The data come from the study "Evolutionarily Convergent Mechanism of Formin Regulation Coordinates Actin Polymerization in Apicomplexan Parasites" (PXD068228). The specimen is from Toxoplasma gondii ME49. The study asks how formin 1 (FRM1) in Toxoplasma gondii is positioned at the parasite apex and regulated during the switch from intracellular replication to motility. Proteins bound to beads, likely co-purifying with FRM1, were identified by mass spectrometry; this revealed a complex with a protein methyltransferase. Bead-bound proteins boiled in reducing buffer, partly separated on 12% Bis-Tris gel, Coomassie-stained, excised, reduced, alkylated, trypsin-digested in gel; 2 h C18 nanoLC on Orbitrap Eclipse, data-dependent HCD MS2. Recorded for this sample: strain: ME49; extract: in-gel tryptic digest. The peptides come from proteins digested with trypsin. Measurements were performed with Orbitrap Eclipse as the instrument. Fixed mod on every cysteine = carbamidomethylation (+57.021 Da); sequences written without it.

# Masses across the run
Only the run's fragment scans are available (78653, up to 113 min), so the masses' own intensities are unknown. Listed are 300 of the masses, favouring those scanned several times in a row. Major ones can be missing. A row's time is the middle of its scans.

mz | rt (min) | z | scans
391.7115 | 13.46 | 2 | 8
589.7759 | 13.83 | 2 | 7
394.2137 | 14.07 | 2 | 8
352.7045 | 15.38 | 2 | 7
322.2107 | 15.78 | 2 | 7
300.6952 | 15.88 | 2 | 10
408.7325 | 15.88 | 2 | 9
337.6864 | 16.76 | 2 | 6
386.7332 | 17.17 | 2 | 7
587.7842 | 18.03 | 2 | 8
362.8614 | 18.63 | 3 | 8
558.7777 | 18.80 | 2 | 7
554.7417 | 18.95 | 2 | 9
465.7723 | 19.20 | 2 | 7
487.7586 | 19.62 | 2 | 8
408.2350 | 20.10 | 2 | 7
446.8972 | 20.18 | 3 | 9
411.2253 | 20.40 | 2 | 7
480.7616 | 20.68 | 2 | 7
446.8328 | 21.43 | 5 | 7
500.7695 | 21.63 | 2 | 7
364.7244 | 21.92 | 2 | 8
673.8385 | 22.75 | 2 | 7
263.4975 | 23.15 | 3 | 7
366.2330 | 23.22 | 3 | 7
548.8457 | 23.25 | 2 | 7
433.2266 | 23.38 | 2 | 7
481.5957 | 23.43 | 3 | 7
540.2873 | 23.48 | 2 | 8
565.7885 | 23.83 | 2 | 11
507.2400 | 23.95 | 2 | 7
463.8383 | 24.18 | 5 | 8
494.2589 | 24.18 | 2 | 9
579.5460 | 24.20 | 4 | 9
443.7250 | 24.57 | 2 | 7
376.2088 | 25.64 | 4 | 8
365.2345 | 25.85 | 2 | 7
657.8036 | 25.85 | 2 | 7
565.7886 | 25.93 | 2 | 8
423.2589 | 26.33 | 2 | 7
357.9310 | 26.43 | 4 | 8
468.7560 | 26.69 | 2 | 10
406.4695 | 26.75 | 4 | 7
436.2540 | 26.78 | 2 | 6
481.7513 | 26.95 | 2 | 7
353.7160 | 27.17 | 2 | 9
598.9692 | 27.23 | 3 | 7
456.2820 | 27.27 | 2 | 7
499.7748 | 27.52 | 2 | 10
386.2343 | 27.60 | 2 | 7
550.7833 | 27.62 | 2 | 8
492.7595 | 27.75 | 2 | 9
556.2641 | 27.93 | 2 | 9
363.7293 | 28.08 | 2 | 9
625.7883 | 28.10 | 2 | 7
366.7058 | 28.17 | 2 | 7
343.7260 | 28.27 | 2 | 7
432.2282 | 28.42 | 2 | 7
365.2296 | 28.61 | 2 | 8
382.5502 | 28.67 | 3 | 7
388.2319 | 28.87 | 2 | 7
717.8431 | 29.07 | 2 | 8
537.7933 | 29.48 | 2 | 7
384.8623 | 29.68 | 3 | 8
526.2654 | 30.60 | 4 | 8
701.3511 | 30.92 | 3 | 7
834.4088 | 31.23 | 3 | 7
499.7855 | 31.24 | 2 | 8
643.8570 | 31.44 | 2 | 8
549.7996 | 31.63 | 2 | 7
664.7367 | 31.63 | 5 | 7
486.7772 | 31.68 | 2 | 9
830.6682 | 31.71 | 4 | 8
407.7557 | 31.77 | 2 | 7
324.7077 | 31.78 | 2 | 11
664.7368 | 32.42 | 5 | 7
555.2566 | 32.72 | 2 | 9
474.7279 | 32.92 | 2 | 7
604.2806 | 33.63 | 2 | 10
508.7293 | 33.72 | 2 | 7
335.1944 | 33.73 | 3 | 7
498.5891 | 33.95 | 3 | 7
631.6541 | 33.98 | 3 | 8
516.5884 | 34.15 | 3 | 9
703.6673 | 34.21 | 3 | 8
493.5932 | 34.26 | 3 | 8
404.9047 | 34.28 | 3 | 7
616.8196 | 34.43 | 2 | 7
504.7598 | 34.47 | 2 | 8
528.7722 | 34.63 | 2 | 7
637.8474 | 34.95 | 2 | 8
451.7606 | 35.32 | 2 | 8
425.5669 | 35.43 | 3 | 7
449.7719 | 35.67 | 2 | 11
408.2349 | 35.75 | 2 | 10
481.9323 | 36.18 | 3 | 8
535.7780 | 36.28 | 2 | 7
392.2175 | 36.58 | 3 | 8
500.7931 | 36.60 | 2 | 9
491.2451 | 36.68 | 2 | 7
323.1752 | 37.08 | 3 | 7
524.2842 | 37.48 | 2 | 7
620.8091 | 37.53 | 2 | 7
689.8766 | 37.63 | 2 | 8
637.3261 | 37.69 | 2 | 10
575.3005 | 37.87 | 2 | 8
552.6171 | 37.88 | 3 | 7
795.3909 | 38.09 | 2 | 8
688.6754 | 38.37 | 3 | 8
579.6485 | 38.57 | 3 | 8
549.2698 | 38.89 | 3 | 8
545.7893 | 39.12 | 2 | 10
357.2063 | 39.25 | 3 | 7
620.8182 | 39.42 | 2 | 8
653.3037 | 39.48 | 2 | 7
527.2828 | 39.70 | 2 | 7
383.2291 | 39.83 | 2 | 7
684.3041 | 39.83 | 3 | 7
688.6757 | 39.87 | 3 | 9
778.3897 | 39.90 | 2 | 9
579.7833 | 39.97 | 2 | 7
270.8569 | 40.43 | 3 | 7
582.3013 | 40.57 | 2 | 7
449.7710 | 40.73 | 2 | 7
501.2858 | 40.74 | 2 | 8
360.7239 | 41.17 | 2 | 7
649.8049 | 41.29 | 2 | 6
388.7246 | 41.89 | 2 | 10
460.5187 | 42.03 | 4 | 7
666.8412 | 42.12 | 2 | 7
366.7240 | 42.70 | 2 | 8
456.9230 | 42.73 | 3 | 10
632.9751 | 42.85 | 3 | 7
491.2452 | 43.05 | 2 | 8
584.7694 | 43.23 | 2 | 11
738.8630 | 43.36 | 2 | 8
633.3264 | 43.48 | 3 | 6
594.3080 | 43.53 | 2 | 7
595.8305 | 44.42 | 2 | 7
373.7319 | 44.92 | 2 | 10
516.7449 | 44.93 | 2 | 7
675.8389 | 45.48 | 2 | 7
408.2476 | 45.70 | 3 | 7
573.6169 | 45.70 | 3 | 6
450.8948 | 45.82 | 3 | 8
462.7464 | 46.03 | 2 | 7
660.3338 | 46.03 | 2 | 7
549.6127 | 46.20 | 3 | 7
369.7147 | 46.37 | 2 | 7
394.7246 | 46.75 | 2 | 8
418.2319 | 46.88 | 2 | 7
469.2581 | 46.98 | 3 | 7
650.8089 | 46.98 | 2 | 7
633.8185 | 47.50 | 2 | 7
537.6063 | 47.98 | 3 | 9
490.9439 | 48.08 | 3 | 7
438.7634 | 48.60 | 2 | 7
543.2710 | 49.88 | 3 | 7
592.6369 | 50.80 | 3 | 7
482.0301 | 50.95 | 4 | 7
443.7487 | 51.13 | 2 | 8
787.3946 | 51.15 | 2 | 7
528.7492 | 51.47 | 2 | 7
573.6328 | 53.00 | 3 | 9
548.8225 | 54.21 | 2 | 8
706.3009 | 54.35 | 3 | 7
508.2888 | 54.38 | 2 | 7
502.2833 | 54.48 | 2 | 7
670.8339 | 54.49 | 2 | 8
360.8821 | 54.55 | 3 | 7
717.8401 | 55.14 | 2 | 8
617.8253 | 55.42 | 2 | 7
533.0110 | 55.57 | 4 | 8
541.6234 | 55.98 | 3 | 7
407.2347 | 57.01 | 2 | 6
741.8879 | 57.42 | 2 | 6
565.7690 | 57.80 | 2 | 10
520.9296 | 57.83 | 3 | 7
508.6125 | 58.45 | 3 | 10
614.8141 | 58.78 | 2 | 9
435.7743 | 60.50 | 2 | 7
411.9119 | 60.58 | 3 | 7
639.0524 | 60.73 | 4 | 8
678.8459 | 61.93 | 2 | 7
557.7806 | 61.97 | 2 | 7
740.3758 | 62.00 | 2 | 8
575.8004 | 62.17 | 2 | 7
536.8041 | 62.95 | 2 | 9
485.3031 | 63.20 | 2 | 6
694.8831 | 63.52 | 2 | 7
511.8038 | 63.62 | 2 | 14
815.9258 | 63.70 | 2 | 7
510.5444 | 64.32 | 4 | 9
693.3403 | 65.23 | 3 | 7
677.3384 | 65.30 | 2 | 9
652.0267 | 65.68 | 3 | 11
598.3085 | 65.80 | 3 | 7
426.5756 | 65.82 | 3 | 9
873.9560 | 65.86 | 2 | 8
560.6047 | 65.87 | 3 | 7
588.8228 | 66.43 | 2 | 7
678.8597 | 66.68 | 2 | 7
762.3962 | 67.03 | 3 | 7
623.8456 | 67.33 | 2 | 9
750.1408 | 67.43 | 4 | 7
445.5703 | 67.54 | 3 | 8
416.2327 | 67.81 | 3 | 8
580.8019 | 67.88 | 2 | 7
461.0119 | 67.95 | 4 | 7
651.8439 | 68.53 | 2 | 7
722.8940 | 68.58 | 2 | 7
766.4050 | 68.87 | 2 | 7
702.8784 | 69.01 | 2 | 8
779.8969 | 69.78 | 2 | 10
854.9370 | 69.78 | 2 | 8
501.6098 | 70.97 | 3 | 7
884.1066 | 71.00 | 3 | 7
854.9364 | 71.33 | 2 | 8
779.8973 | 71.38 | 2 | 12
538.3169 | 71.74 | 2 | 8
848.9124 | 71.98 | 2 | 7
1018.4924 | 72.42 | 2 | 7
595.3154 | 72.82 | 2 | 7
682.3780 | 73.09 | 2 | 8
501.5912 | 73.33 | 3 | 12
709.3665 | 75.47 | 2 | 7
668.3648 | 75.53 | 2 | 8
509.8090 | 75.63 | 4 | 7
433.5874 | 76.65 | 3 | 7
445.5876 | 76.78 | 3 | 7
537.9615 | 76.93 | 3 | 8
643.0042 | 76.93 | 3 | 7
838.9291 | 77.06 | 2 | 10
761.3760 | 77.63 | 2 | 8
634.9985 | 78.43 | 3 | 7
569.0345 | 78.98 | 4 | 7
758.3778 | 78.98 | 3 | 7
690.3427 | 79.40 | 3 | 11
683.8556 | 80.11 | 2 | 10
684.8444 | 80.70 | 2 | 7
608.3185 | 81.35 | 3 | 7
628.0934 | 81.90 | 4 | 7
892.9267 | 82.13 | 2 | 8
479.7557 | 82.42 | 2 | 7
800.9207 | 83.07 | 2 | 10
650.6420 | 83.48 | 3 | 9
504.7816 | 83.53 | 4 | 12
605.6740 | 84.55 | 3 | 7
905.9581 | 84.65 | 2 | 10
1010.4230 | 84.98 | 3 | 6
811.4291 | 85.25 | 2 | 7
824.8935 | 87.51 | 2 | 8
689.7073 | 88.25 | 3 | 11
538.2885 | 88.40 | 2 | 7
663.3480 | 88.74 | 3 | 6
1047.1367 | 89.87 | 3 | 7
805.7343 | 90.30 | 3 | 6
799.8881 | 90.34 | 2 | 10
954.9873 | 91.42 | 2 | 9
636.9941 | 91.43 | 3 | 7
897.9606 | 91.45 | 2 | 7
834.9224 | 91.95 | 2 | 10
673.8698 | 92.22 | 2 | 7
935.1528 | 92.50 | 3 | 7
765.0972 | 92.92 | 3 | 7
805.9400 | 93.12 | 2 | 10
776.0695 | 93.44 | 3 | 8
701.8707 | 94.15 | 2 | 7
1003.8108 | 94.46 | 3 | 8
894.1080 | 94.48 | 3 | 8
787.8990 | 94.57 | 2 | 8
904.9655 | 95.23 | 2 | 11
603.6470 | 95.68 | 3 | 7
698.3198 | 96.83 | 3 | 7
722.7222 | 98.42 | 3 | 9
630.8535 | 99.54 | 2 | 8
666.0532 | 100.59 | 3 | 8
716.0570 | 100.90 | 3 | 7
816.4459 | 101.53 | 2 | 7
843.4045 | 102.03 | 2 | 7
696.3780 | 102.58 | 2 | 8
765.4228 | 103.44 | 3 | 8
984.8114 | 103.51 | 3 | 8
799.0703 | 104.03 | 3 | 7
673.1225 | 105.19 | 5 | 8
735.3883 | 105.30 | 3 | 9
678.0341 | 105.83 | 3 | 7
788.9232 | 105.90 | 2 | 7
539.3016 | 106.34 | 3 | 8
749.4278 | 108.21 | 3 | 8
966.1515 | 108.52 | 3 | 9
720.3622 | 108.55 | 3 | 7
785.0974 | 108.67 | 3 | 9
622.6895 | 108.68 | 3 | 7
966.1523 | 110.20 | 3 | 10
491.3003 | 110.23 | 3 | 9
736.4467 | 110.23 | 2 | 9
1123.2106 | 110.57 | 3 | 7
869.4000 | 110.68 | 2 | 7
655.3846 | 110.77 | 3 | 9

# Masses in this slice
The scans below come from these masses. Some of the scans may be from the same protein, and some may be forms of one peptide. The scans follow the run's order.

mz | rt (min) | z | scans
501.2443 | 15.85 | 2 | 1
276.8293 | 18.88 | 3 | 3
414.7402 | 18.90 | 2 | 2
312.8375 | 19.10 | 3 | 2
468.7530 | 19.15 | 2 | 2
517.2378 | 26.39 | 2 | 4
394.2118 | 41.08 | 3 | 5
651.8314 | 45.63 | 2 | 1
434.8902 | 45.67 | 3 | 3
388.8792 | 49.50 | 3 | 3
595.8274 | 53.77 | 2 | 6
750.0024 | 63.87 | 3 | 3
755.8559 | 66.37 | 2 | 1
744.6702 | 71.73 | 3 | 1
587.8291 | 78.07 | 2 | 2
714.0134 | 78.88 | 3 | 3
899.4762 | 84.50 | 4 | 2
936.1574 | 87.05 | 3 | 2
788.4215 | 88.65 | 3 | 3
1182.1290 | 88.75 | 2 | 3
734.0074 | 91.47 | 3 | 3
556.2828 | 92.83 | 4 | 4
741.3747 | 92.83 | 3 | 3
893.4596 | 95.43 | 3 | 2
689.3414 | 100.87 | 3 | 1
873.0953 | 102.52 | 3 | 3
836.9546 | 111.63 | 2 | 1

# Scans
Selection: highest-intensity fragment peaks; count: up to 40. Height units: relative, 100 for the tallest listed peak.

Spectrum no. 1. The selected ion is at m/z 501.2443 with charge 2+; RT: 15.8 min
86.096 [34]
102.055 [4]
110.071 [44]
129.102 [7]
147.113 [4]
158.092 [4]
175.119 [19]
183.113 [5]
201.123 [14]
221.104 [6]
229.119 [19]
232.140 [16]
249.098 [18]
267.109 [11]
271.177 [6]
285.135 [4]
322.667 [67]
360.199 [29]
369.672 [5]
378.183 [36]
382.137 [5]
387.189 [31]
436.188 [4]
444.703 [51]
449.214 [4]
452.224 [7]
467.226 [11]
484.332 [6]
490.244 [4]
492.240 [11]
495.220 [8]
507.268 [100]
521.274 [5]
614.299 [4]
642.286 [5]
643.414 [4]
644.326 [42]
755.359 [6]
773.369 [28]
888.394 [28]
Matched peaks:
y1	175.119
y2	232.140
y3	360.199
y4	507.268
y5	644.326
y5^2	322.667
y6	773.369
y6^2	387.189
y7	888.394
y7^2	444.703
b2	229.119
b4	495.220
b5	642.286
y1-NH3	158.092
y4-NH3	490.244
y6-H2O	755.359
y6-H2O^2	378.183
y7-NH3^2	436.188
a2	201.123
a4	467.226
prec-H2O^2	492.240
internal EH-H2O	249.098
internal EH	267.109
internal HF	285.135
internal DEH	382.137
immonium L/I	86.096
immonium E	102.055
immonium H	110.071
Match: LDEHFQGR (99%)

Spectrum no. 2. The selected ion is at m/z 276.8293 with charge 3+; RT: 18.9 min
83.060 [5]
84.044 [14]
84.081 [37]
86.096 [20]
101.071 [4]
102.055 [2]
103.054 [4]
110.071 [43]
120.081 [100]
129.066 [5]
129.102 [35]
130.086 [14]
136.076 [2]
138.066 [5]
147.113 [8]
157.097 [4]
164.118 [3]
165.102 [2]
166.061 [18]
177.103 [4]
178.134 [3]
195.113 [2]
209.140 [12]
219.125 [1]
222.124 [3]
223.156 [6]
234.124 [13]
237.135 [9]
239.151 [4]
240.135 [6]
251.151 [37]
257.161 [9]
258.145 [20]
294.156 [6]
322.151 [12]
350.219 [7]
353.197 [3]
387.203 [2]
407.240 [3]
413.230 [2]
Matched peaks:
y1	147.113
y4^2	240.135
b2	251.151
b3	350.219
b4	407.240
y1-H2O	129.102
y1-NH3	130.086
y2-H2O	257.161
y2-NH3	258.145
a2	223.156
internal VG	157.097
internal HV-CO	209.140
internal HV	237.135
internal HVG	294.156
immonium Q-NH3	84.044
immonium K-NH3	84.081
immonium L/I	86.096
immonium Q	101.071
immonium H	110.071
immonium F	120.081
Match: IHVGFQK (98%)

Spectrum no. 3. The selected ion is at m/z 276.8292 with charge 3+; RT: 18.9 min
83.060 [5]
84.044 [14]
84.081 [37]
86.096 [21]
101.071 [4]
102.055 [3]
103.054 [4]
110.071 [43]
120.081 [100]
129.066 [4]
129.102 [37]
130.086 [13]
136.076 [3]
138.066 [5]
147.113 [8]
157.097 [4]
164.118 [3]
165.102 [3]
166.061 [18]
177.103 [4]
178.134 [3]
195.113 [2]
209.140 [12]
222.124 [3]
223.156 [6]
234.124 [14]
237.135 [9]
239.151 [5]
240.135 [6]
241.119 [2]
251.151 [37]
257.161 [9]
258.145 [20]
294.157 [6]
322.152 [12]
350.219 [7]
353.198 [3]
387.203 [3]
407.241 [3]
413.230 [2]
The same precursor as scan 2 and at about the same time. Shared peaks include that scan's b2, b3, b4, y1 and y4^2.
Matched peaks:
y1	147.113
y4^2	240.135
b2	251.151
b3	350.219
b4	407.241
y1-H2O	129.102
y1-NH3	130.086
y2-H2O	257.161
y2-NH3	258.145
a2	223.156
internal VG	157.097
internal HV-CO	209.140
internal HV	237.135
internal HVG	294.157
immonium Q-NH3	84.044
immonium K-NH3	84.081
immonium L/I	86.096
immonium Q	101.071
immonium H	110.071
immonium F	120.081
Match: IHVGFQK (98%)

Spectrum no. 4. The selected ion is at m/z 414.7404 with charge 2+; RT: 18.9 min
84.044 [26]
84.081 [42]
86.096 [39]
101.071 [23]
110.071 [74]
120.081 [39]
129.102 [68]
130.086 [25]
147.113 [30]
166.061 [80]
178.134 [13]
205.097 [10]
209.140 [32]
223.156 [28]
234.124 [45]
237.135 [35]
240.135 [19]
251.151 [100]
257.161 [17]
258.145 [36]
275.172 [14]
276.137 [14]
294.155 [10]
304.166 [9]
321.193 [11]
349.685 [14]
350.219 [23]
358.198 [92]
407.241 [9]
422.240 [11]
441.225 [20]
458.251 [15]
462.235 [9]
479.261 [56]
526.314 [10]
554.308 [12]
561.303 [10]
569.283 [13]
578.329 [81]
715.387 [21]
The same neutral mass as scan 2, at another charge and at about the same time. The peaks in common include that scan's b2, b3, b4, y1 and y4^2.
Matched peaks:
y1	147.113
y2	275.172
y3	422.240
y4	479.261
y4^2	240.135
y5	578.329
y6	715.387
y6^2	358.198
b2	251.151
b3	350.219
b4	407.241
b5	554.308
y1-H2O	129.102
y1-NH3	130.086
y2-H2O	257.161
y2-NH3	258.145
y4-NH3	462.235
y5-NH3	561.303
y6-NH3^2	349.685
a2	223.156
a5	526.314
internal GF	205.097
internal HV-CO	209.140
internal HV	237.135
internal FQ	276.137
internal HVG	294.155
internal VGF	304.166
internal HVGF	441.225
immonium Q-NH3	84.044
immonium K-NH3	84.081
immonium L/I	86.096
immonium Q	101.071
immonium H	110.071
immonium F	120.081
Match: IHVGFQK (99%)

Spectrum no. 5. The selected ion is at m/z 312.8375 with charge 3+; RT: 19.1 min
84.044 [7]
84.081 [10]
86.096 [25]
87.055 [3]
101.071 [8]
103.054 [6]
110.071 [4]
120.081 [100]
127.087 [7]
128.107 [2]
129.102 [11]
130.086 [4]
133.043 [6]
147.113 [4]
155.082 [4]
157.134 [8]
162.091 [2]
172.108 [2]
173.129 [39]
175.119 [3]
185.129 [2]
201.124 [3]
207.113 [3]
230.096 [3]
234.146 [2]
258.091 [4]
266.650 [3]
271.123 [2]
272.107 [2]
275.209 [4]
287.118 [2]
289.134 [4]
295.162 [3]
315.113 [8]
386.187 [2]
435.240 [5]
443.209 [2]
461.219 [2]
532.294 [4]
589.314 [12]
Matched peaks:
y1	147.113
y2	275.209
y3	435.240
y4	532.294
y4^2	266.650
y5	589.314
y5^2	295.162
y1-H2O	129.102
y1-NH3	130.086
a2	207.113
internal GP-CO	127.087
internal GP	155.082
internal SL-CO	173.129
internal SL	201.124
internal PC-CO	230.096
internal PC	258.091
internal CK	289.134
internal GPC	315.113
internal PCK	386.187
internal GPCK	443.209
immonium K-NH3	84.081
immonium L/I	86.096
immonium F	120.081
immonium C(cam)	133.043
Match: FSLGPCKK (99%)

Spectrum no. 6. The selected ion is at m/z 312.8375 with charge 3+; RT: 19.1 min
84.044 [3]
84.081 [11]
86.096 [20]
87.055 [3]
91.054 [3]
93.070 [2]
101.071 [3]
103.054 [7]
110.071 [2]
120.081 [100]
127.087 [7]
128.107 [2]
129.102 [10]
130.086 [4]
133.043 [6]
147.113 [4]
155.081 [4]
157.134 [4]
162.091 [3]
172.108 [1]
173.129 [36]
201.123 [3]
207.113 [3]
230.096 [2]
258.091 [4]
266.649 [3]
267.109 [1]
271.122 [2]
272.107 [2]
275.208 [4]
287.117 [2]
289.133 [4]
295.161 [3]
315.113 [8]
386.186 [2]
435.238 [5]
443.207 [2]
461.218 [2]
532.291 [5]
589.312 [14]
Same precursor as scan 5 and at about the same time. Shared peaks include that scan's y1, y2, y3, y4, y4^2, y5 and y5^2.
Matched peaks:
y1	147.113
y2	275.208
y3	435.238
y4	532.291
y4^2	266.649
y5	589.312
y5^2	295.161
y1-H2O	129.102
y1-NH3	130.086
a2	207.113
internal GP-CO	127.087
internal GP	155.081
internal SL-CO	173.129
internal SL	201.123
internal PC-CO	230.096
internal PC	258.091
internal CK	289.133
internal GPC	315.113
internal PCK	386.186
internal GPCK	443.207
immonium K-NH3	84.081
immonium L/I	86.096
immonium F	120.081
immonium C(cam)	133.043
Match: FSLGPCKK (99%)

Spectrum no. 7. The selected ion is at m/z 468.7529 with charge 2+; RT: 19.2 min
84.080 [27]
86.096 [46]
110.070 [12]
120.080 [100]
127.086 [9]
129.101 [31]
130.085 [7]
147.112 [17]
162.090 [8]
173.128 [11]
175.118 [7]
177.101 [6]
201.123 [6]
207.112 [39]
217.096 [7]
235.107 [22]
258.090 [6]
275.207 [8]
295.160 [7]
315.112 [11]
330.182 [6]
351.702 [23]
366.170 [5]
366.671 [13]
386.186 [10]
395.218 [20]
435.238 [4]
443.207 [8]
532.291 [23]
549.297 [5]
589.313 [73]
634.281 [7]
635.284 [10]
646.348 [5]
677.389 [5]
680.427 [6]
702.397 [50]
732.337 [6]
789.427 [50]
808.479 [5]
Same neutral mass as scan 5, at another charge and at about the same time. Shared peaks include that scan's y1, y2, y3, y4, y5 and y5^2.
Matched peaks:
y1	147.112
y2	275.207
y3	435.238
y4	532.291
y5	589.313
y5^2	295.160
y6	702.397
y6^2	351.702
y7	789.427
y7^2	395.218
b2	235.107
y1-H2O	129.101
y1-NH3	130.085
b2-H2O	217.096
b3-H2O	330.182
a2	207.112
internal SL-CO	173.128
internal SL	201.123
internal PC	258.090
internal GPC	315.112
internal PCK	386.186
internal GPCK	443.207
immonium K-NH3	84.080
immonium L/I	86.096
immonium F	120.080
Match: FSLGPCKK (99%)

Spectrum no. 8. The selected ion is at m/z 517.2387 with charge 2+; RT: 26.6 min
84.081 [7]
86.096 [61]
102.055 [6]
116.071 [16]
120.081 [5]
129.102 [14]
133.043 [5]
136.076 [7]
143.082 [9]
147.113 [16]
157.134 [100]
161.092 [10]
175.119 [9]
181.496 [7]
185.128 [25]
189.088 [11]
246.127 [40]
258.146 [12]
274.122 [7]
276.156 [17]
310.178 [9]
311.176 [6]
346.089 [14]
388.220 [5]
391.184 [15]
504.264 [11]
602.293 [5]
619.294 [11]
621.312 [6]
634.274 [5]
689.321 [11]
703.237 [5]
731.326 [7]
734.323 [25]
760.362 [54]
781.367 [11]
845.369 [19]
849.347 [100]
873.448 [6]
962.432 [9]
Matched peaks:
y1	147.113
y2	276.156
y3	391.184
y4	504.264
y5	619.294
y6	734.323
y7	849.347
y8	962.432
b2	185.128
y1-H2O	129.102
y2-H2O	258.146
a2	157.134
internal DDD	346.089
immonium K-NH3	84.081
immonium L/I	86.096
immonium E	102.055
Match: ALDDDIDEK (99%)

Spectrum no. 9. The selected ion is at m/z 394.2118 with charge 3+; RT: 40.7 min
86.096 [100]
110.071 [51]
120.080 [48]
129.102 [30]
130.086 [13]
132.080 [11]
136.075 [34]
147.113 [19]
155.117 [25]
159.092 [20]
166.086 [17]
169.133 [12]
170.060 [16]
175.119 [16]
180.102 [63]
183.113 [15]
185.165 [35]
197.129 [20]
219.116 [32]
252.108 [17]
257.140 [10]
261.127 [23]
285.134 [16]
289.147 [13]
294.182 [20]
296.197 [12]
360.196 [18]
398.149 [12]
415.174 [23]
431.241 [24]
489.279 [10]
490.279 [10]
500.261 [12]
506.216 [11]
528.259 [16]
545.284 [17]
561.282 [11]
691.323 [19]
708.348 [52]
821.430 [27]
Matched peaks:
y1	147.113
y2	294.182
y3	431.241
y4	545.284
y5	708.348
y6	821.430
b2	261.127
b3	360.196
y1-H2O	129.102
y1-NH3	130.086
y4-NH3	528.259
y5-NH3	691.323
b2-CH4SO	197.129
b3-CH4SO	296.197
internal NH	252.108
internal HF-CO	257.140
internal HF	285.134
internal YNH	415.174
immonium L/I	86.096
immonium H	110.071
immonium F	120.080
immonium Y	136.075
Match: LM[+15.9949]VIYNHFK (99%)

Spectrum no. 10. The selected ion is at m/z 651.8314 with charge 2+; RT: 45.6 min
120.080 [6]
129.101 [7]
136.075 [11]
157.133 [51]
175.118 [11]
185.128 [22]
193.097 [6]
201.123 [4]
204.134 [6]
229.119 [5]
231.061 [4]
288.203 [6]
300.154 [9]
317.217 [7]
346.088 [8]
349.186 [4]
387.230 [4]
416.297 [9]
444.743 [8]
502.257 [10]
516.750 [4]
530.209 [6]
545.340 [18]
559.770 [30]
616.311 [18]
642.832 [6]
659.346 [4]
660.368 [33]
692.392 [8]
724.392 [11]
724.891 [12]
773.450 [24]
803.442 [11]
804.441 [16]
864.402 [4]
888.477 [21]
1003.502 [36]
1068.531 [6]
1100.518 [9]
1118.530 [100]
Compared with scan 8, the neutral mass is about 269.19 Da heavier. The peaks in common include that scan's b2. Moved by the same mass: scan 8's y1 to 416.297 (y3 here), y2 to 545.340 (y4 here), y3 to 660.368 (y5 here), y4 to 773.450 (y6 here), y5 to 888.477 (y7 here).
Matched peaks:
y1	175.118
y2	288.203
y3	416.297
y4	545.340
y5	660.368
y6	773.450
y6^2	387.230
y7	888.477
y7^2	444.743
y8	1003.502
y8^2	502.257
y9	1118.530
y9^2	559.770
y10^2	616.311
b2	185.128
b3	300.154
b5	530.209
y9-H2O	1100.518
a2	157.133
internal LD-CO	201.123
internal LD	229.119
internal DD	231.061
internal DDD	346.088
Match: ALDDDIDEKLR (99%)

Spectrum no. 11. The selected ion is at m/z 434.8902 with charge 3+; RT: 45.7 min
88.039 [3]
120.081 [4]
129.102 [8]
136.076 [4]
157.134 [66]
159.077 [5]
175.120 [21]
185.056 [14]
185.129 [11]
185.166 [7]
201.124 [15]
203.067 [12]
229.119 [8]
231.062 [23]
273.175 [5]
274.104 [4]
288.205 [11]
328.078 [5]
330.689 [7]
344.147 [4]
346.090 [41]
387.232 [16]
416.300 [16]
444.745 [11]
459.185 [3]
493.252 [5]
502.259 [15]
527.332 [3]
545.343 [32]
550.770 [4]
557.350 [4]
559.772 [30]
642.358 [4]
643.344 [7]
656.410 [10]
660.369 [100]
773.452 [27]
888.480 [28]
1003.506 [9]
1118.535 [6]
The same neutral mass as scan 10, in a different charge state and at about the same time. Recurring here: that scan's y6, y6^2, y7, y7^2, y8, y8^2, y9 and y9^2.
Matched peaks:
y1	175.120
y2	288.205
y3	416.300
y4	545.343
y4^2	273.175
y5	660.369
y5^2	330.689
y6	773.452
y6^2	387.232
y7	888.480
y7^2	444.745
y8	1003.506
y8^2	502.259
y9	1118.535
y9^2	559.772
b2	185.129
y4-H2O	527.332
y5-H2O	642.358
y5-NH3	643.344
y8-H2O^2	493.252
y9-H2O^2	550.770
a2	157.134
internal LD-CO	201.124
internal DD-CO	203.067
internal LD	229.119
internal DD	231.062
internal LDD	344.147
internal DDD	346.090
immonium D	88.039
Match: ALDDDIDEKLR (99%)

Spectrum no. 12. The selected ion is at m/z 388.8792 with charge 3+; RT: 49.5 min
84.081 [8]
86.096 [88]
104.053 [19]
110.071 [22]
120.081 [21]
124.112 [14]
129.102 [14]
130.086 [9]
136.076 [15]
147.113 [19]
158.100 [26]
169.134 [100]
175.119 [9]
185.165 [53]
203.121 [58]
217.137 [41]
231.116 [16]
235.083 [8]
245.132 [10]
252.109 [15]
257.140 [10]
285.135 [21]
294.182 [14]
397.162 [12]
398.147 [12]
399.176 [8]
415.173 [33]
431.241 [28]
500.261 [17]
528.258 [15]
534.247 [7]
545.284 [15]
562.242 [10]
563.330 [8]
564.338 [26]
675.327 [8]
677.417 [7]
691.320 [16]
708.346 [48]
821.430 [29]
Relative to scan 9, this peptide measures about 16.00 Da lighter. The peaks in common include scan 9's y1, y2, y3, y4, y5 and y6. Moved by the same mass: that scan's b2 to 245.132.
Matched peaks:
y1	147.113
y2	294.182
y3	431.241
y4	545.284
y5	708.346
y6	821.430
b2	245.132
y1-H2O	129.102
y1-NH3	130.086
y4-NH3	528.258
y5-NH3	691.320
a2	217.137
internal MV-CO	203.121
internal MV	231.116
internal NH	252.109
internal HF-CO	257.140
internal HF	285.135
internal NHF	399.176
internal YNH	415.173
internal YNHF	562.242
immonium K-NH3	84.081
immonium L/I	86.096
immonium M	104.053
immonium H	110.071
immonium F	120.081
immonium Y	136.076
Match: LMVIYNHFK (99%)

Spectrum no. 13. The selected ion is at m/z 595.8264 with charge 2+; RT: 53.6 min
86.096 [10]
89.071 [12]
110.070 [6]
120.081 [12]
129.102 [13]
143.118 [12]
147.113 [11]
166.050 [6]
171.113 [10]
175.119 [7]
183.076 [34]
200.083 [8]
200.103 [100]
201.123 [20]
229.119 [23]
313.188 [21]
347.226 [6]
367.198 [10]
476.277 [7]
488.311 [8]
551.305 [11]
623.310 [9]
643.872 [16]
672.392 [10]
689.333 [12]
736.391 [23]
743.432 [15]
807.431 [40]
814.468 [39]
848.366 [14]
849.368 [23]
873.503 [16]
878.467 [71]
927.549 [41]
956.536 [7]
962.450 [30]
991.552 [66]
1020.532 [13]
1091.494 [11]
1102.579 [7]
Matched peaks:
y1	147.113
y3	347.226
y4	476.277
y5	623.310
y6	736.391
y7	807.431
y8	878.467
y9	991.552
b2	200.103
b3	313.188
y1-H2O	129.102
y6-CH4SO	672.392
y7-CH4SO	743.432
y8-CH4SO	814.468
y9-CH4SO	927.549
y10-NH3	1102.579
y10-H2O^2	551.305
b2-NH3	183.076
b4-NH3	367.198
internal SI	201.123
immonium L/I	86.096
Match: AQLAALM[+15.9949]ESIK (99%)

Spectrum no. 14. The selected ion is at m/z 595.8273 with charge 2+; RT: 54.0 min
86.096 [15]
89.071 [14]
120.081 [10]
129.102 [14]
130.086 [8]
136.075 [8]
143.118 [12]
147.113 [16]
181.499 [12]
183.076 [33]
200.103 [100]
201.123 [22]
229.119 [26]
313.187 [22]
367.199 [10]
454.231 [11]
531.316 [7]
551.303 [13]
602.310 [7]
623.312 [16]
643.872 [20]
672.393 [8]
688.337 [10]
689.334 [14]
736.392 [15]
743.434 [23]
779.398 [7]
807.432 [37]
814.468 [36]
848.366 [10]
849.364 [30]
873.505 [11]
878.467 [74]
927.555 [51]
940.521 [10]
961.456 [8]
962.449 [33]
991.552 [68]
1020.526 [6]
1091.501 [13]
Same precursor as scan 13 and at about the same time. Recurring here: scan 13's b2, b3, y1, y5, y6, y7, y8 and y9.
Matched peaks:
y1	147.113
y5	623.312
y6	736.392
y7	807.432
y8	878.467
y9	991.552
b2	200.103
b3	313.187
y1-H2O	129.102
y1-NH3	130.086
y6-CH4SO	672.393
y7-CH4SO	743.434
y8-CH4SO	814.468
y9-CH4SO	927.555
y10-H2O^2	551.303
b2-NH3	183.076
b4-NH3	367.199
internal SI	201.123
immonium L/I	86.096
Match: AQLAALM[+15.9949]ESIK (99%)

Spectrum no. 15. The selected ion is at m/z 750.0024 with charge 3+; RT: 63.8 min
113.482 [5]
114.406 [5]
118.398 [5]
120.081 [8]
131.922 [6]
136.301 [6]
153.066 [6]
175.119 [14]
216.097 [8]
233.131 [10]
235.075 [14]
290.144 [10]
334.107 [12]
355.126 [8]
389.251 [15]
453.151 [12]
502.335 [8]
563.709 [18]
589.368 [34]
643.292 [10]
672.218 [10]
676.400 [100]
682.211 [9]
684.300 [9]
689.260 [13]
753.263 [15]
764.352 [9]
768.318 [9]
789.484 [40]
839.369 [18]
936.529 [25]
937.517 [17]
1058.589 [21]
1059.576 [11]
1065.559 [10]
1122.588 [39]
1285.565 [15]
Matched peaks:
y1	175.119
y3	389.251
y4	502.335
y5	589.368
y6	676.400
y7	789.484
y8	936.529
y9	1065.559
y10	1122.588
b4	453.151
b6	682.211
b7	753.263
y10-CH4SO	1058.589
internal TN	216.097
internal GEM[+15.9949]	334.107
Match: M[+31.9898]SAMDNASTNAGEM[+15.9949]ISSLTLR (50%); alternatively MSAM[+31.9898]DNASTNAGEM[+15.9949]ISSLTLR (35%)
Positional isomers that this scan does not fully resolve.

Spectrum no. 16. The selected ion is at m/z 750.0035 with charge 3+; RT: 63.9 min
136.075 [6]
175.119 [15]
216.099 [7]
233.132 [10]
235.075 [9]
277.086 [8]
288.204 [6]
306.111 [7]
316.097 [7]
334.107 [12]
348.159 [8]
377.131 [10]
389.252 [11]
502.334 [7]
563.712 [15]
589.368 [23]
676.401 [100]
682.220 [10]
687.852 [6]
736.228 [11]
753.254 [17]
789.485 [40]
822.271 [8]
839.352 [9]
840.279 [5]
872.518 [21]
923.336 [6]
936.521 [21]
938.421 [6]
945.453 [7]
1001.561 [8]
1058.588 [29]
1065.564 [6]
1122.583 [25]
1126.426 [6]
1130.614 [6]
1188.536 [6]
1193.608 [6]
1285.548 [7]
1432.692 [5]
Matched peaks:
y1	175.119
y2	288.204
y3	389.252
y4	502.334
y5	589.368
y6	676.401
y7	789.485
y8	936.521
y9	1065.564
y10	1122.583
b6	682.220
b7	753.254
b8	840.279
b11	1126.426
y8-CH4SO	872.518
y9-CH4SO	1001.561
y10-CH4SO	1058.588
b7-NH3	736.228
b8-H2O	822.271
b9-H2O	923.336
internal TN	216.099
internal EM[+15.9949]	277.086
internal GEM[+15.9949]-H2O	316.097
internal GEM[+15.9949]	334.107
internal M[+15.9949]IS	348.159
Match: M[+31.9898]SAMDNASTNAGEM[+15.9949]ISSLTLR (55%); alternatively MSAM[+31.9898]DNASTNAGEM[+15.9949]ISSLTLR (35%)
Positional isomers that this scan does not fully resolve.

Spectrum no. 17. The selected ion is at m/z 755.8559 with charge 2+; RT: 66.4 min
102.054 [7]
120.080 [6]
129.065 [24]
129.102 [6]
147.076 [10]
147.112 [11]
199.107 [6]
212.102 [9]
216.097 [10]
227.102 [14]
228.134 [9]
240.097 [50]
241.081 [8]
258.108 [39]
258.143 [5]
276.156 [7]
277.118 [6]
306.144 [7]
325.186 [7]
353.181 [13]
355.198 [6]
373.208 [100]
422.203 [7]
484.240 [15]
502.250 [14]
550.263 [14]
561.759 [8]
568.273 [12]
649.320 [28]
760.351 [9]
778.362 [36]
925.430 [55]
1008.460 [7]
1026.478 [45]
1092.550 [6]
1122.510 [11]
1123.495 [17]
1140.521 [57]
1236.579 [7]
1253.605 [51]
Matched peaks:
y1	147.112
y2	276.156
y3	373.208
y4	502.250
y5	649.320
y6	778.362
y7	925.430
y8	1026.478
y9	1140.521
y10	1253.605
b2	258.108
y1-H2O	129.102
y2-H2O	258.143
y3-H2O	355.198
y4-H2O	484.240
y6-H2O	760.351
y8-H2O	1008.460
y9-H2O	1122.510
y9-NH3	1123.495
y9-H2O^2	561.759
y10-NH3	1236.579
b2-H2O	240.097
b2-NH3	241.081
b3-H2O	353.181
b5-H2O	568.273
a1	102.054
internal EP-CO	199.107
internal NT	216.097
internal EP	227.102
internal LN	228.134
internal FE	277.118
immonium F	120.080
Match: EQLNTFEFEPEK (99%)

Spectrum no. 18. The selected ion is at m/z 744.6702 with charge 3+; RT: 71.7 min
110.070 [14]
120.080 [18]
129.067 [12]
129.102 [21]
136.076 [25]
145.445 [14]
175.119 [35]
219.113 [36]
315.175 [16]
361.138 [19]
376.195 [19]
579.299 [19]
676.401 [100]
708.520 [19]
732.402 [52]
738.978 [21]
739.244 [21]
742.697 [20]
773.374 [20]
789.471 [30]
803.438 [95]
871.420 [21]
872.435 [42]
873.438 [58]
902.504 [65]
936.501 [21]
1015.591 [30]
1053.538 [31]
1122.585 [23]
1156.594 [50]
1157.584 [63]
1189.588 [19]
Matched peaks:
y1	175.119
y6	676.401
y7	789.471
y8	936.501
y10	1122.585
Match: MSAM[+15.9949]DNASTNAGEM[+15.9949]ISSLTLR (55%); alternatively M[+15.9949]SAMDNASTNAGEM[+15.9949]ISSLTLR (35%)
Positional isomers that this scan does not fully resolve.

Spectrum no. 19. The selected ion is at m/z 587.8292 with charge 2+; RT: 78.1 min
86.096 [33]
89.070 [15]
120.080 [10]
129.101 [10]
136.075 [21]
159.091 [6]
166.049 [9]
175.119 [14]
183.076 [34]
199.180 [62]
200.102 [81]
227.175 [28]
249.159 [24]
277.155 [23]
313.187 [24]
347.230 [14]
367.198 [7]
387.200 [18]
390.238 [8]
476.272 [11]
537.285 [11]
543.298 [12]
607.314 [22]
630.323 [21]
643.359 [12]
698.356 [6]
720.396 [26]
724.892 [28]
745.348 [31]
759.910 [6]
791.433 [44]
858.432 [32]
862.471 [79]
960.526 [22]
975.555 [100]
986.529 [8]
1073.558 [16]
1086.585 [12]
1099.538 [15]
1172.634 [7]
Compared with scan 13, the neutral mass is about 15.99 Da lighter. Recurring here: that scan's b2, b3, y3 and y4. Moved by the same mass: scan 13's y5 to 607.314, y6 to 720.396, y7 to 791.433, y8 to 862.471, y9 to 975.555.
Matched peaks:
y3	347.230
y4	476.272
y5	607.314
y6	720.396
y7	791.433
y8	862.471
y9	975.555
b2	200.102
b3	313.187
y1-H2O	129.101
y10-NH3	1086.585
b2-NH3	183.076
b4-NH3	367.198
immonium L/I	86.096
Match: AQLAALMESIK (99%)

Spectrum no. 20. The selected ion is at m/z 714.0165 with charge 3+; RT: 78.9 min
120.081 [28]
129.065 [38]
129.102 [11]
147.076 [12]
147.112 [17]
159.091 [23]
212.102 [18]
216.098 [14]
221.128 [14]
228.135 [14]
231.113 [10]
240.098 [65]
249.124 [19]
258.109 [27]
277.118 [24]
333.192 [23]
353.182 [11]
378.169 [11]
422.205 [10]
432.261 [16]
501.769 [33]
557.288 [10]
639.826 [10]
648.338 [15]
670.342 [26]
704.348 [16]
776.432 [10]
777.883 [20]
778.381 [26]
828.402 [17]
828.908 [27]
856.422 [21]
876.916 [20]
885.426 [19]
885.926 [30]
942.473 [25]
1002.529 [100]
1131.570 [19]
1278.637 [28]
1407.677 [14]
Relative to scan 17, the neutral mass is about 629.33 Da heavier. Shared peaks include scan 17's b2 and y1. Shifted by that mass: scan 17's y3 to 1002.529 (y8 here), y4 to 1131.570 (y9 here), y5 to 1278.637 (y10 here), y6 to 1407.677 (y11 here).
Matched peaks:
y1	147.112
y2	333.192
y3	432.261
y5	648.338
y6	776.432
y8	1002.529
y8^2	501.769
y9	1131.570
y10	1278.637
y10^2	639.826
y11	1407.677
y11^2	704.348
y12^2	777.883
y13^2	828.402
y14^2	885.426
b2	258.109
y1-H2O	129.102
y9-H2O^2	557.288
y14-NH3^2	876.916
b2-H2O	240.098
b3-H2O	353.182
internal NT	216.098
internal TF-CO	221.128
internal LN	228.135
internal TF-H2O	231.113
internal TF	249.124
internal FE	277.118
internal TFE	378.169
internal PEKTDV	670.342
immonium F	120.081
immonium W	159.091
y12^2+i	778.381
y13^2+i	828.908
y14^2+i	885.926
Match: EQLNTFEFEPEKTDVWK (99%)

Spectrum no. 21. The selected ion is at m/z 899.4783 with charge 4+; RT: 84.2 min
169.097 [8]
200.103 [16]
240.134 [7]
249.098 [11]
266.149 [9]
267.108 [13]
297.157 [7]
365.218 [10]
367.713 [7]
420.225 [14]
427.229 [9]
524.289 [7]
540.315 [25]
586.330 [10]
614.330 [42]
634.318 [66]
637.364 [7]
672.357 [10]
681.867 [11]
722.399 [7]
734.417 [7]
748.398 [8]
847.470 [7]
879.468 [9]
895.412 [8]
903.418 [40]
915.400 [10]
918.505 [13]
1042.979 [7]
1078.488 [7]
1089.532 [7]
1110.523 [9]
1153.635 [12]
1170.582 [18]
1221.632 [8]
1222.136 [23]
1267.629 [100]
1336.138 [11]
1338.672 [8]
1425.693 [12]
Matched peaks:
y8	903.418
y11	1170.582
y12	1267.629
y12^2	634.318
y13	1338.672
y14	1425.693
y25^2	1221.632
b2	200.103
b4	427.229
b5	540.315
b6	637.364
b7	734.417
b11	1153.635
internal PA	169.097
internal APA	240.134
internal PPA	266.149
internal PPAV	365.218
internal PPPQ	420.225
internal PPPPPQ	614.330
y25^2+i	1222.136
Match: AQVQLPPPPPQPPAPAVNTVAVSAPPAVPASTNEER (90%)

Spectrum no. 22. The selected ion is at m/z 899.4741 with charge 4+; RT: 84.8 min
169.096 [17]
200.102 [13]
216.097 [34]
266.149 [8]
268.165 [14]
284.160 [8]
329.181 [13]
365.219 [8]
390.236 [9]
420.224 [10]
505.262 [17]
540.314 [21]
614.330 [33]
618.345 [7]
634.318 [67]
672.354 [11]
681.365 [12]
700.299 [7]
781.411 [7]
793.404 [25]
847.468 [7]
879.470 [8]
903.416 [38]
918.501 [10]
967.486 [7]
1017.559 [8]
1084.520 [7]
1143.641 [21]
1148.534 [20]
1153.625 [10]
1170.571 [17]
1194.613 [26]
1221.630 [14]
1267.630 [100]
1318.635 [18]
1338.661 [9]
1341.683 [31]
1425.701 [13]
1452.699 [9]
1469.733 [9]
Same precursor as scan 21. Recurring here: that scan's b11, y8, y11, y12, y12^2, y13, y14 and y25^2.
Matched peaks:
y8	903.416
y11	1170.571
y12	1267.630
y12^2	634.318
y13	1338.661
y14	1425.701
y25^2	1221.630
b2	200.102
b5	540.314
b11	1153.625
internal PA	169.096
internal NT	216.097
internal PPA	266.149
internal PAV	268.165
internal AVSA	329.181
internal PPAV	365.219
internal PPPQ	420.224
internal PPPPPQ	614.330
Match: AQVQLPPPPPQPPAPAVNTVAVSAPPAVPASTNEER (60%)

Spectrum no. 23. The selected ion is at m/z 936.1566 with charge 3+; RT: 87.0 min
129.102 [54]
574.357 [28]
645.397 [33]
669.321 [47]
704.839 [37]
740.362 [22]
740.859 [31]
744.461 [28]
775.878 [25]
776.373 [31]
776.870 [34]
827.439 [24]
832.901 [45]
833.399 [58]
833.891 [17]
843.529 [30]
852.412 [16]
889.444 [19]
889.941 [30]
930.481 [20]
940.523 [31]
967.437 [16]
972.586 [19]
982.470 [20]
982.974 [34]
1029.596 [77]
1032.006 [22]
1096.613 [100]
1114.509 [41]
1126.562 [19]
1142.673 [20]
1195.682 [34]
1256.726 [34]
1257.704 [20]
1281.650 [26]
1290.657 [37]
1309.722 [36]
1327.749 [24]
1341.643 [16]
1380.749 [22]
Matched peaks:
y5	574.357
y6	645.397
y7	744.461
y8	843.529
y9	972.586
y10	1029.596
y11	1142.673
y12	1256.726
y13	1327.749
y22^2	1126.562
b12^2	669.321
b13^2	704.839
b14^2	740.362
b15^2	775.878
b16^2	832.901
b17^2	889.444
b19^2	982.470
b20^2	1032.006
y1-H2O	129.102
y25-NH3^2	1281.650
prec-NH3^3	930.481
b14^2+i	740.859
b15^2+i	776.373
b15^2+2i	776.870
b16^2+i	833.399
b17^2+i	889.941
b19^2+i	982.974
Match: KVDVLTEQGDHDAAANLGEVVASLQVK (90%)
Looks chimeric with: FGDTAANVGVLAALDANPR [z=2] - y8 827.439, y9 940.523, y11 1096.613, y12 1195.682, y13 1309.722

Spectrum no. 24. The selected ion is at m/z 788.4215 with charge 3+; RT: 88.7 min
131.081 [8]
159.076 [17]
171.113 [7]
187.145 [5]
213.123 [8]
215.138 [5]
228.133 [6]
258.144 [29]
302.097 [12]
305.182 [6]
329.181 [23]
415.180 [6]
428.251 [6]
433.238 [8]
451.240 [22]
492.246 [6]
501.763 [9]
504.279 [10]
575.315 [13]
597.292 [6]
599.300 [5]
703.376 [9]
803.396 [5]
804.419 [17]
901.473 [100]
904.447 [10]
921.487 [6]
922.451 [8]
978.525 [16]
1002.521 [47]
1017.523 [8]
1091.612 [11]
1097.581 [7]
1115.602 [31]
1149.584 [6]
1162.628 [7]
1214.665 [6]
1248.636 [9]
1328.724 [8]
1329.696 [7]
Matched peaks:
y3	305.182
y4	433.238
y5	504.279
y6	575.315
y7	703.376
y8	804.419
y9	901.473
y9^2	451.240
y10	1002.521
y10^2	501.763
y11	1115.602
y12	1214.665
y13	1328.724
b2	159.076
b3	258.144
b4	329.181
b5	492.246
b9	922.451
b11	1149.584
b12	1248.636
y11-H2O	1097.581
b8-H2O	803.396
b9-H2O	904.447
b10-H2O	1017.523
a2	131.081
internal AV	171.113
internal TL-CO	187.145
internal TL	215.138
internal LN	228.133
internal TLNV	428.251
Match: SAVAYDTLTLNVLTPTQAAQSAK (99%)
Looks chimeric with: DADLALGQLSSM[+15.9949]LVK [z=2] - b3 302.097, b4 415.180, b6 599.300, y9 978.525, y10 1091.612

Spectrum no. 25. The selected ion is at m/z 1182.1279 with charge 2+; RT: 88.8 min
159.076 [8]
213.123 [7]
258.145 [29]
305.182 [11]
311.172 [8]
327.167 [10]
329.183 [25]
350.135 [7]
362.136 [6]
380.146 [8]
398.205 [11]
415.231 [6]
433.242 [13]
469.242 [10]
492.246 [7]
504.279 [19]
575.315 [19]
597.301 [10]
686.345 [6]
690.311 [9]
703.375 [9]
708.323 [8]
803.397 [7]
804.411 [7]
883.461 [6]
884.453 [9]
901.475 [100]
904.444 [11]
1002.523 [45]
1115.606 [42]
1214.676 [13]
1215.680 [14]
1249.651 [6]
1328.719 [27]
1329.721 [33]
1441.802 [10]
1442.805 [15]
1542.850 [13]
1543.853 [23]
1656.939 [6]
The same neutral mass as scan 24, at another charge and at about the same time. Shared peaks include that scan's y5, y6, y7, y9, y10, y11, y12 and y13.
Matched peaks:
y3	305.182
y4	433.242
y5	504.279
y6	575.315
y7	703.375
y9	901.475
y10	1002.523
y11	1115.606
y12	1214.676
y13	1328.719
y14	1441.802
y15	1542.850
b2	159.076
b3	258.145
b4	329.183
b5	492.246
b7	708.323
y4-H2O	415.231
y7-NH3	686.345
y9-H2O	883.461
y9-NH3	884.453
b4-H2O	311.172
b7-H2O	690.311
b8-H2O	803.397
b9-H2O	904.444
internal PTQ	327.167
internal AYD	350.135
internal YDT-H2O	362.136
internal YDT	380.146
internal PTQA	398.205
internal PTQAA	469.242
internal PTQAAQ	597.301
y12+i	1215.680
y13+i	1329.721
y14+i	1442.805
y15+i	1543.853
Match: SAVAYDTLTLNVLTPTQAAQSAK (99%)

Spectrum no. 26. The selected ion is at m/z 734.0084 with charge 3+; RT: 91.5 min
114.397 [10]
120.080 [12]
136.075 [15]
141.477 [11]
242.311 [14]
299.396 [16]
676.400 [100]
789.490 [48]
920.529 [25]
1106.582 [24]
Matched peaks:
y6	676.400
y7	789.490
y8	920.529
y10	1106.582
Match: MSAMDNASTNAGEMISSLTLR (60%)

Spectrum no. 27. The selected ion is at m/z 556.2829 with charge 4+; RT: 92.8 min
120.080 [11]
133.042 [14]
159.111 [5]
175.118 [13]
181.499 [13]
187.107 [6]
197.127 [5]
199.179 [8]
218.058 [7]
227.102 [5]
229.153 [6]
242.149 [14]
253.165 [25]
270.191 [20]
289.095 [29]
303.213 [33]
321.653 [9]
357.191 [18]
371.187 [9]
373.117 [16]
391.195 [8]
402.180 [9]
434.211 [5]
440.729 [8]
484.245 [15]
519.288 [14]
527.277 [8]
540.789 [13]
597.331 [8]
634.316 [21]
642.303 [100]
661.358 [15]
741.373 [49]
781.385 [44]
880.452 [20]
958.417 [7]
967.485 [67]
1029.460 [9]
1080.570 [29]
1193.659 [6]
Matched peaks:
y1	175.118
y2	303.213
y4	519.288
y5	634.316
y6	781.385
y6^2	391.195
y7	880.452
y7^2	440.729
y8	967.485
y8^2	484.245
y9	1080.570
y9^2	540.789
y10	1193.659
y10^2	597.331
y12^2	661.358
b2	270.191
b4	527.277
b5	642.303
b5^2	321.653
b6	741.373
b6^2	371.187
b8	958.417
b9	1029.460
b2-NH3	253.165
internal SV-CO	159.111
internal SV	187.107
internal CG	218.058
internal GAL	242.149
internal CGA	289.095
internal PCD	373.117
internal CGAL	402.180
immonium F	120.080
immonium C(cam)	133.042
Match: LRPCDVCGALLSVFDTDKR (99%)

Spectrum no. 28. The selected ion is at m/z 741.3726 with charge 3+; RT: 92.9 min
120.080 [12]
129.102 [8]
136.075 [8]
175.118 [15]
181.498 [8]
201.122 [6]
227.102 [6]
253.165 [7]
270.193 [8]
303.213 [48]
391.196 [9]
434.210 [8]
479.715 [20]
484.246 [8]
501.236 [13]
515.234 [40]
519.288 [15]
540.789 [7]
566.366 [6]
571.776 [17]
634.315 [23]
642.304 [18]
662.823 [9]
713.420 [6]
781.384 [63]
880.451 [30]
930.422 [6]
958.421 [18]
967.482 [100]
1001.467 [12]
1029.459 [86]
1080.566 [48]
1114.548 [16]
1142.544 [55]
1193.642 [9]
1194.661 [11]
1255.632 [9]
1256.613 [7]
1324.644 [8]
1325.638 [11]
The same neutral mass as scan 27, in a different charge state and at about the same time. Shared peaks include scan 27's y6, y6^2, y7, y8, y8^2, y9, y9^2 and y10.
Matched peaks:
y1	175.118
y2	303.213
y4	519.288
y5	634.315
y6	781.384
y6^2	391.196
y7	880.451
y8	967.482
y8^2	484.246
y9	1080.566
y9^2	540.789
y10	1193.642
b2	270.193
b5	642.304
b8	958.421
b8^2	479.715
b9	1029.459
b9^2	515.234
b10	1142.544
b10^2	571.776
b11	1255.632
b2-NH3	253.165
b12-H2O	1324.644
b12-NH3	1325.638
b12-H2O^2	662.823
a8	930.422
a9	1001.467
a10	1114.548
internal LS	201.122
immonium F	120.080
Match: LRPCDVCGALLSVFDTDKR (99%)

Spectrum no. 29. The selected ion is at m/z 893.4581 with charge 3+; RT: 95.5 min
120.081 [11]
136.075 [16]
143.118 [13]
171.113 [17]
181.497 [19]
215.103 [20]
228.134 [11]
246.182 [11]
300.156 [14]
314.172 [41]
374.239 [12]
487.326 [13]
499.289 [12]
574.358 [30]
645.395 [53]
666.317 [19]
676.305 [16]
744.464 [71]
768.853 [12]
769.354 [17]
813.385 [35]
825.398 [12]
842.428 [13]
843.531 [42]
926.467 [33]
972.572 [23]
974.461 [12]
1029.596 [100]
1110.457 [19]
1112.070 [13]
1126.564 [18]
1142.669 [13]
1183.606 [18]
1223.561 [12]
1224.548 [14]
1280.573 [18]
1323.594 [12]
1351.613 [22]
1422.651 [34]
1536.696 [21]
Relative to scan 23, the neutral mass is about 128.10 Da lighter. Recurring here: that scan's y5, y6, y7, y8, y9, y10, y11 and y22^2. Shifted by that mass, divided by the ion's charge: that scan's b14^2 to 676.305 (b13^2 here), b16^2 to 768.853 (b15^2 here), b17^2 to 825.398 (b16^2 here).
Matched peaks:
y2	246.182
y3	374.239
y4	487.326
y5	574.358
y6	645.395
y7	744.464
y8	843.531
y9	972.572
y10	1029.596
y11	1142.669
y22^2	1126.564
b2	215.103
b3	314.172
b8	842.428
b12	1280.573
b13	1351.613
b13^2	676.305
b14	1422.651
b15	1536.696
b15^2	768.853
b16^2	825.398
internal LG-CO	143.118
internal LG	171.113
internal NL	228.134
internal LGE	300.156
b15^2+i	769.354
Match: VDVLTEQGDHDAAANLGEVVASLQVK (99%)

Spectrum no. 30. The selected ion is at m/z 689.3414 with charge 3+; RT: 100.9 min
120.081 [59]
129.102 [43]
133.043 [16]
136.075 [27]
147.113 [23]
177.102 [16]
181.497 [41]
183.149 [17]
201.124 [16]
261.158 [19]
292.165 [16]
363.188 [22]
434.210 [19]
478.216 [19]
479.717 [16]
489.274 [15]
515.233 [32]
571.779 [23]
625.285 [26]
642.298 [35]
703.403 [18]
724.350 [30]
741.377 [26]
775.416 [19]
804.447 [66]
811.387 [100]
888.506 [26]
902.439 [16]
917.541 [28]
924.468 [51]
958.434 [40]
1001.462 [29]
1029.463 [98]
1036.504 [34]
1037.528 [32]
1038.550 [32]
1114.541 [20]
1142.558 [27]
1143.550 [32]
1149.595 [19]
Against scan 28, this peptide measures about 156.09 Da lighter. Shared peaks include that scan's b5, b8, b8^2, b9, b9^2, b10 and b10^2. Shifted by that mass: that scan's y4 to 363.188 (y3 here), y5 to 478.216 (y4 here), y6 to 625.285 (y5 here), y7 to 724.350 (y6 here), y8 to 811.387 (y7 here).
Matched peaks:
y1	147.113
y3	363.188
y4	478.216
y5	625.285
y6	724.350
y7	811.387
y8	924.468
b5	642.298
b6	741.377
b8	958.434
b8^2	479.717
b9	1029.463
b9^2	515.233
b10	1142.558
b10^2	571.779
y1-H2O	129.102
a9	1001.462
internal LS	201.124
immonium F	120.081
immonium C(cam)	133.043
Match: LRPCDVCGALLSVFDTDK (99%)

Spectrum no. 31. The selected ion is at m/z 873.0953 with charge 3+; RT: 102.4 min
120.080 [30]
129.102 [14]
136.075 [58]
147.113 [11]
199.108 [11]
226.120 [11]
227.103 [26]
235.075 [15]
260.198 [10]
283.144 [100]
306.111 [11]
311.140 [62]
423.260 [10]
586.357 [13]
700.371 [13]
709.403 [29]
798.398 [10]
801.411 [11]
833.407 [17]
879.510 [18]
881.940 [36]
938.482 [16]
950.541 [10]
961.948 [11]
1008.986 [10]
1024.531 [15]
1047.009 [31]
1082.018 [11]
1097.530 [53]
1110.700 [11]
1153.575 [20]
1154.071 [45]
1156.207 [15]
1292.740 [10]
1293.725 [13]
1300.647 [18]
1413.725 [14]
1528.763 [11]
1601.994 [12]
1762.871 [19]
Matched peaks:
y1	147.113
y2	260.198
y3	423.260
y9	1024.531
y10	1153.575
y11	1300.647
y12	1413.725
y13	1528.763
y14^2	833.407
y15	1762.871
y15^2	881.940
y16^2	961.948
y18^2	1047.009
y19^2	1097.530
y20^2	1154.071
b2	311.140
y1-H2O	129.102
a2	283.144
immonium F	120.080
immonium Y	136.075
Match: YFLTGLCPHDLFENTESGLYIK (99%)
Looks chimeric with: M[+15.9949]SAPQAAITKPLTILLAGIPGAHISK [z=3] - b2 235.075, b3 306.111, y7 709.403, y9 879.510, y10 950.541

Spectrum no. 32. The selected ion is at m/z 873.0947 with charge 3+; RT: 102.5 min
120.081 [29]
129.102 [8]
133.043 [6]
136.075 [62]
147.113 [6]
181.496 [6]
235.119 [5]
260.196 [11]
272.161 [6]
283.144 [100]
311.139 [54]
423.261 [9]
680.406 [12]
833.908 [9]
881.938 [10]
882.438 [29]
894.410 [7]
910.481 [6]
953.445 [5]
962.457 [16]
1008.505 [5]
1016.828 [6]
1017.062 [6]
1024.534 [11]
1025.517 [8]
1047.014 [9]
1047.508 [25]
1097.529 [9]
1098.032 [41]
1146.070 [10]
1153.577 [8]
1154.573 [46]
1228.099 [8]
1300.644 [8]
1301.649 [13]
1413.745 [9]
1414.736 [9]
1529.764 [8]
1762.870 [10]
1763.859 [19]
The same precursor as scan 31 and at about the same time. Recurring here: that scan's y3, y9, y10, y11, y15, y15^2, y18^2 and y19^2.
Matched peaks:
y1	147.113
y2	260.196
y3	423.261
y9	1024.534
y10	1153.577
y11	1300.644
y15	1762.870
y15^2	881.938
y18^2	1047.014
y19^2	1097.529
b2	311.139
y1-H2O	129.102
y16-NH3^2	953.445
a2	283.144
internal PH	235.119
internal LTG	272.161
immonium F	120.081
immonium C(cam)	133.043
immonium Y	136.075
y11+i	1301.649
y15+i	1763.859
Match: YFLTGLCPHDLFENTESGLYIK (99%)

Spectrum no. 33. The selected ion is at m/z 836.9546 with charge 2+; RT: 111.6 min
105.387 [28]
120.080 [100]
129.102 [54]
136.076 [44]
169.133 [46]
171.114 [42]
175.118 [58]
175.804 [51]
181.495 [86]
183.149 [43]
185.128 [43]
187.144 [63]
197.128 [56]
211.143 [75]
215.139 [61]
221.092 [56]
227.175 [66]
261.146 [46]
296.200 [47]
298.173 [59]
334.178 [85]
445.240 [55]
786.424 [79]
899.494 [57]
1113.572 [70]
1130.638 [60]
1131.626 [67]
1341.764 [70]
Matched peaks:
y2	261.146
b2	215.139
b7	786.424
b8	899.494
b2-H2O	197.128
b3-H2O	298.173
a2	187.144
Match: ITTELVEIISGANALE (90%)

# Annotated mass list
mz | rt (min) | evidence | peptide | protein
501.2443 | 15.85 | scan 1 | LDEHFQGR | U1 snRNP-associated protein Usp106, putative (A0A125YN00)
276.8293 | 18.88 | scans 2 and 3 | IHVGFQK | U1 snRNP-associated protein Usp106, putative (A0A125YN00)
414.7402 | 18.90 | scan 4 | IHVGFQK | U1 snRNP-associated protein Usp106, putative (A0A125YN00)
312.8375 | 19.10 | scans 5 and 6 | FSLGPCKK | U1 snRNP-associated protein Usp106, putative (A0A125YN00)
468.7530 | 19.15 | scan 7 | FSLGPCKK | U1 snRNP-associated protein Usp106, putative (A0A125YN00)
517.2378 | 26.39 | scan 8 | ALDDDIDEK | U1 snRNP-associated protein Usp106, putative (A0A125YN00)
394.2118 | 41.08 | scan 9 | LM[+15.9949]VIYNHFK | ATP synthase subunit gamma, mitochondrial (A0A125YUH1)
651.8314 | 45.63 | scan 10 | ALDDDIDEKLR | U1 snRNP-associated protein Usp106, putative (A0A125YN00)
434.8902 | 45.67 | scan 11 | ALDDDIDEKLR | U1 snRNP-associated protein Usp106, putative (A0A125YN00)
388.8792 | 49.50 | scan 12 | LMVIYNHFK | ATP synthase subunit gamma, mitochondrial (A0A125YUH1)
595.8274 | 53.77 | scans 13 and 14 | AQLAALM[+15.9949]ESIK | U1 snRNP-associated protein Usp106, putative (A0A125YN00)
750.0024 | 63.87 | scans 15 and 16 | M[+31.9898]SAMDNASTNAGEM[+15.9949]ISSLTLR (site uncertain) | ATP synthase subunit gamma, mitochondrial (A0A125YUH1)
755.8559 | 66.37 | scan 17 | EQLNTFEFEPEK | ATP synthase subunit gamma, mitochondrial (A0A125YUH1)
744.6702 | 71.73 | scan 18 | MSAM[+15.9949]DNASTNAGEM[+15.9949]ISSLTLR (site uncertain) | ATP synthase subunit gamma, mitochondrial (A0A125YUH1)
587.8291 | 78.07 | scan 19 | AQLAALMESIK | U1 snRNP-associated protein Usp106, putative (A0A125YN00)
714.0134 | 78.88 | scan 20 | EQLNTFEFEPEKTDVWK | ATP synthase subunit gamma, mitochondrial (A0A125YUH1)
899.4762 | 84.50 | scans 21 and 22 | AQVQLPPPPPQPPAPAVNTVAVSAPPAVPASTNEER | U1 snRNP-associated protein Usp106, putative (A0A125YN00)
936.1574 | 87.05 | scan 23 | KVDVLTEQGDHDAAANLGEVVASLQVK | U1 snRNP-associated protein Usp106, putative (A0A125YN00)
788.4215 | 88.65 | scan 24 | SAVAYDTLTLNVLTPTQAAQSAK | ATP synthase subunit gamma, mitochondrial (A0A125YUH1)
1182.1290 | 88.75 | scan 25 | SAVAYDTLTLNVLTPTQAAQSAK | ATP synthase subunit gamma, mitochondrial (A0A125YUH1)
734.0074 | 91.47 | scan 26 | MSAMDNASTNAGEMISSLTLR (uncertain) | ATP synthase subunit gamma, mitochondrial (A0A125YUH1), if the peptide is right
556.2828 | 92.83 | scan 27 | LRPCDVCGALLSVFDTDKR | U1 snRNP-associated protein Usp106, putative (A0A125YN00)
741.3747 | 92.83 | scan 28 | LRPCDVCGALLSVFDTDKR | U1 snRNP-associated protein Usp106, putative (A0A125YN00)
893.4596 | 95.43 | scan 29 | VDVLTEQGDHDAAANLGEVVASLQVK | U1 snRNP-associated protein Usp106, putative (A0A125YN00)
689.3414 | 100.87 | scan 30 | LRPCDVCGALLSVFDTDK | U1 snRNP-associated protein Usp106, putative (A0A125YN00)
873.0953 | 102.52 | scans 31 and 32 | YFLTGLCPHDLFENTESGLYIK | U1 snRNP-associated protein Usp106, putative (A0A125YN00)
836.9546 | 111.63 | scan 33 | ITTELVEIISGANALE | ATP synthase subunit gamma, mitochondrial (A0A125YUH1)

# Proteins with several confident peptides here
- Scans 1, 2, 3, 4, 5, 6, 7, 8, 10, 11, 13, 14, 19, 21, 23, 27, 28, 29, 30, 31 and 32: 12 peptides of U1 snRNP-associated protein Usp106, putative (TGME49_262960, A0A125YN00). These scans cover residues 6-16, 30-51, 55-62, 130-167, 183-216 and 278-313 of its 394 residues. Scan 22 may belong here too.
- Scans 9, 12, 15, 16, 17, 18, 20, 24, 25 and 33: 6 peptides of ATP synthase subunit gamma, mitochondrial (TGME49_231910, A0A125YUH1). These scans cover residues 195-243, 270-290 and 299-314 of its 314 residues. Scan 26 may belong here too.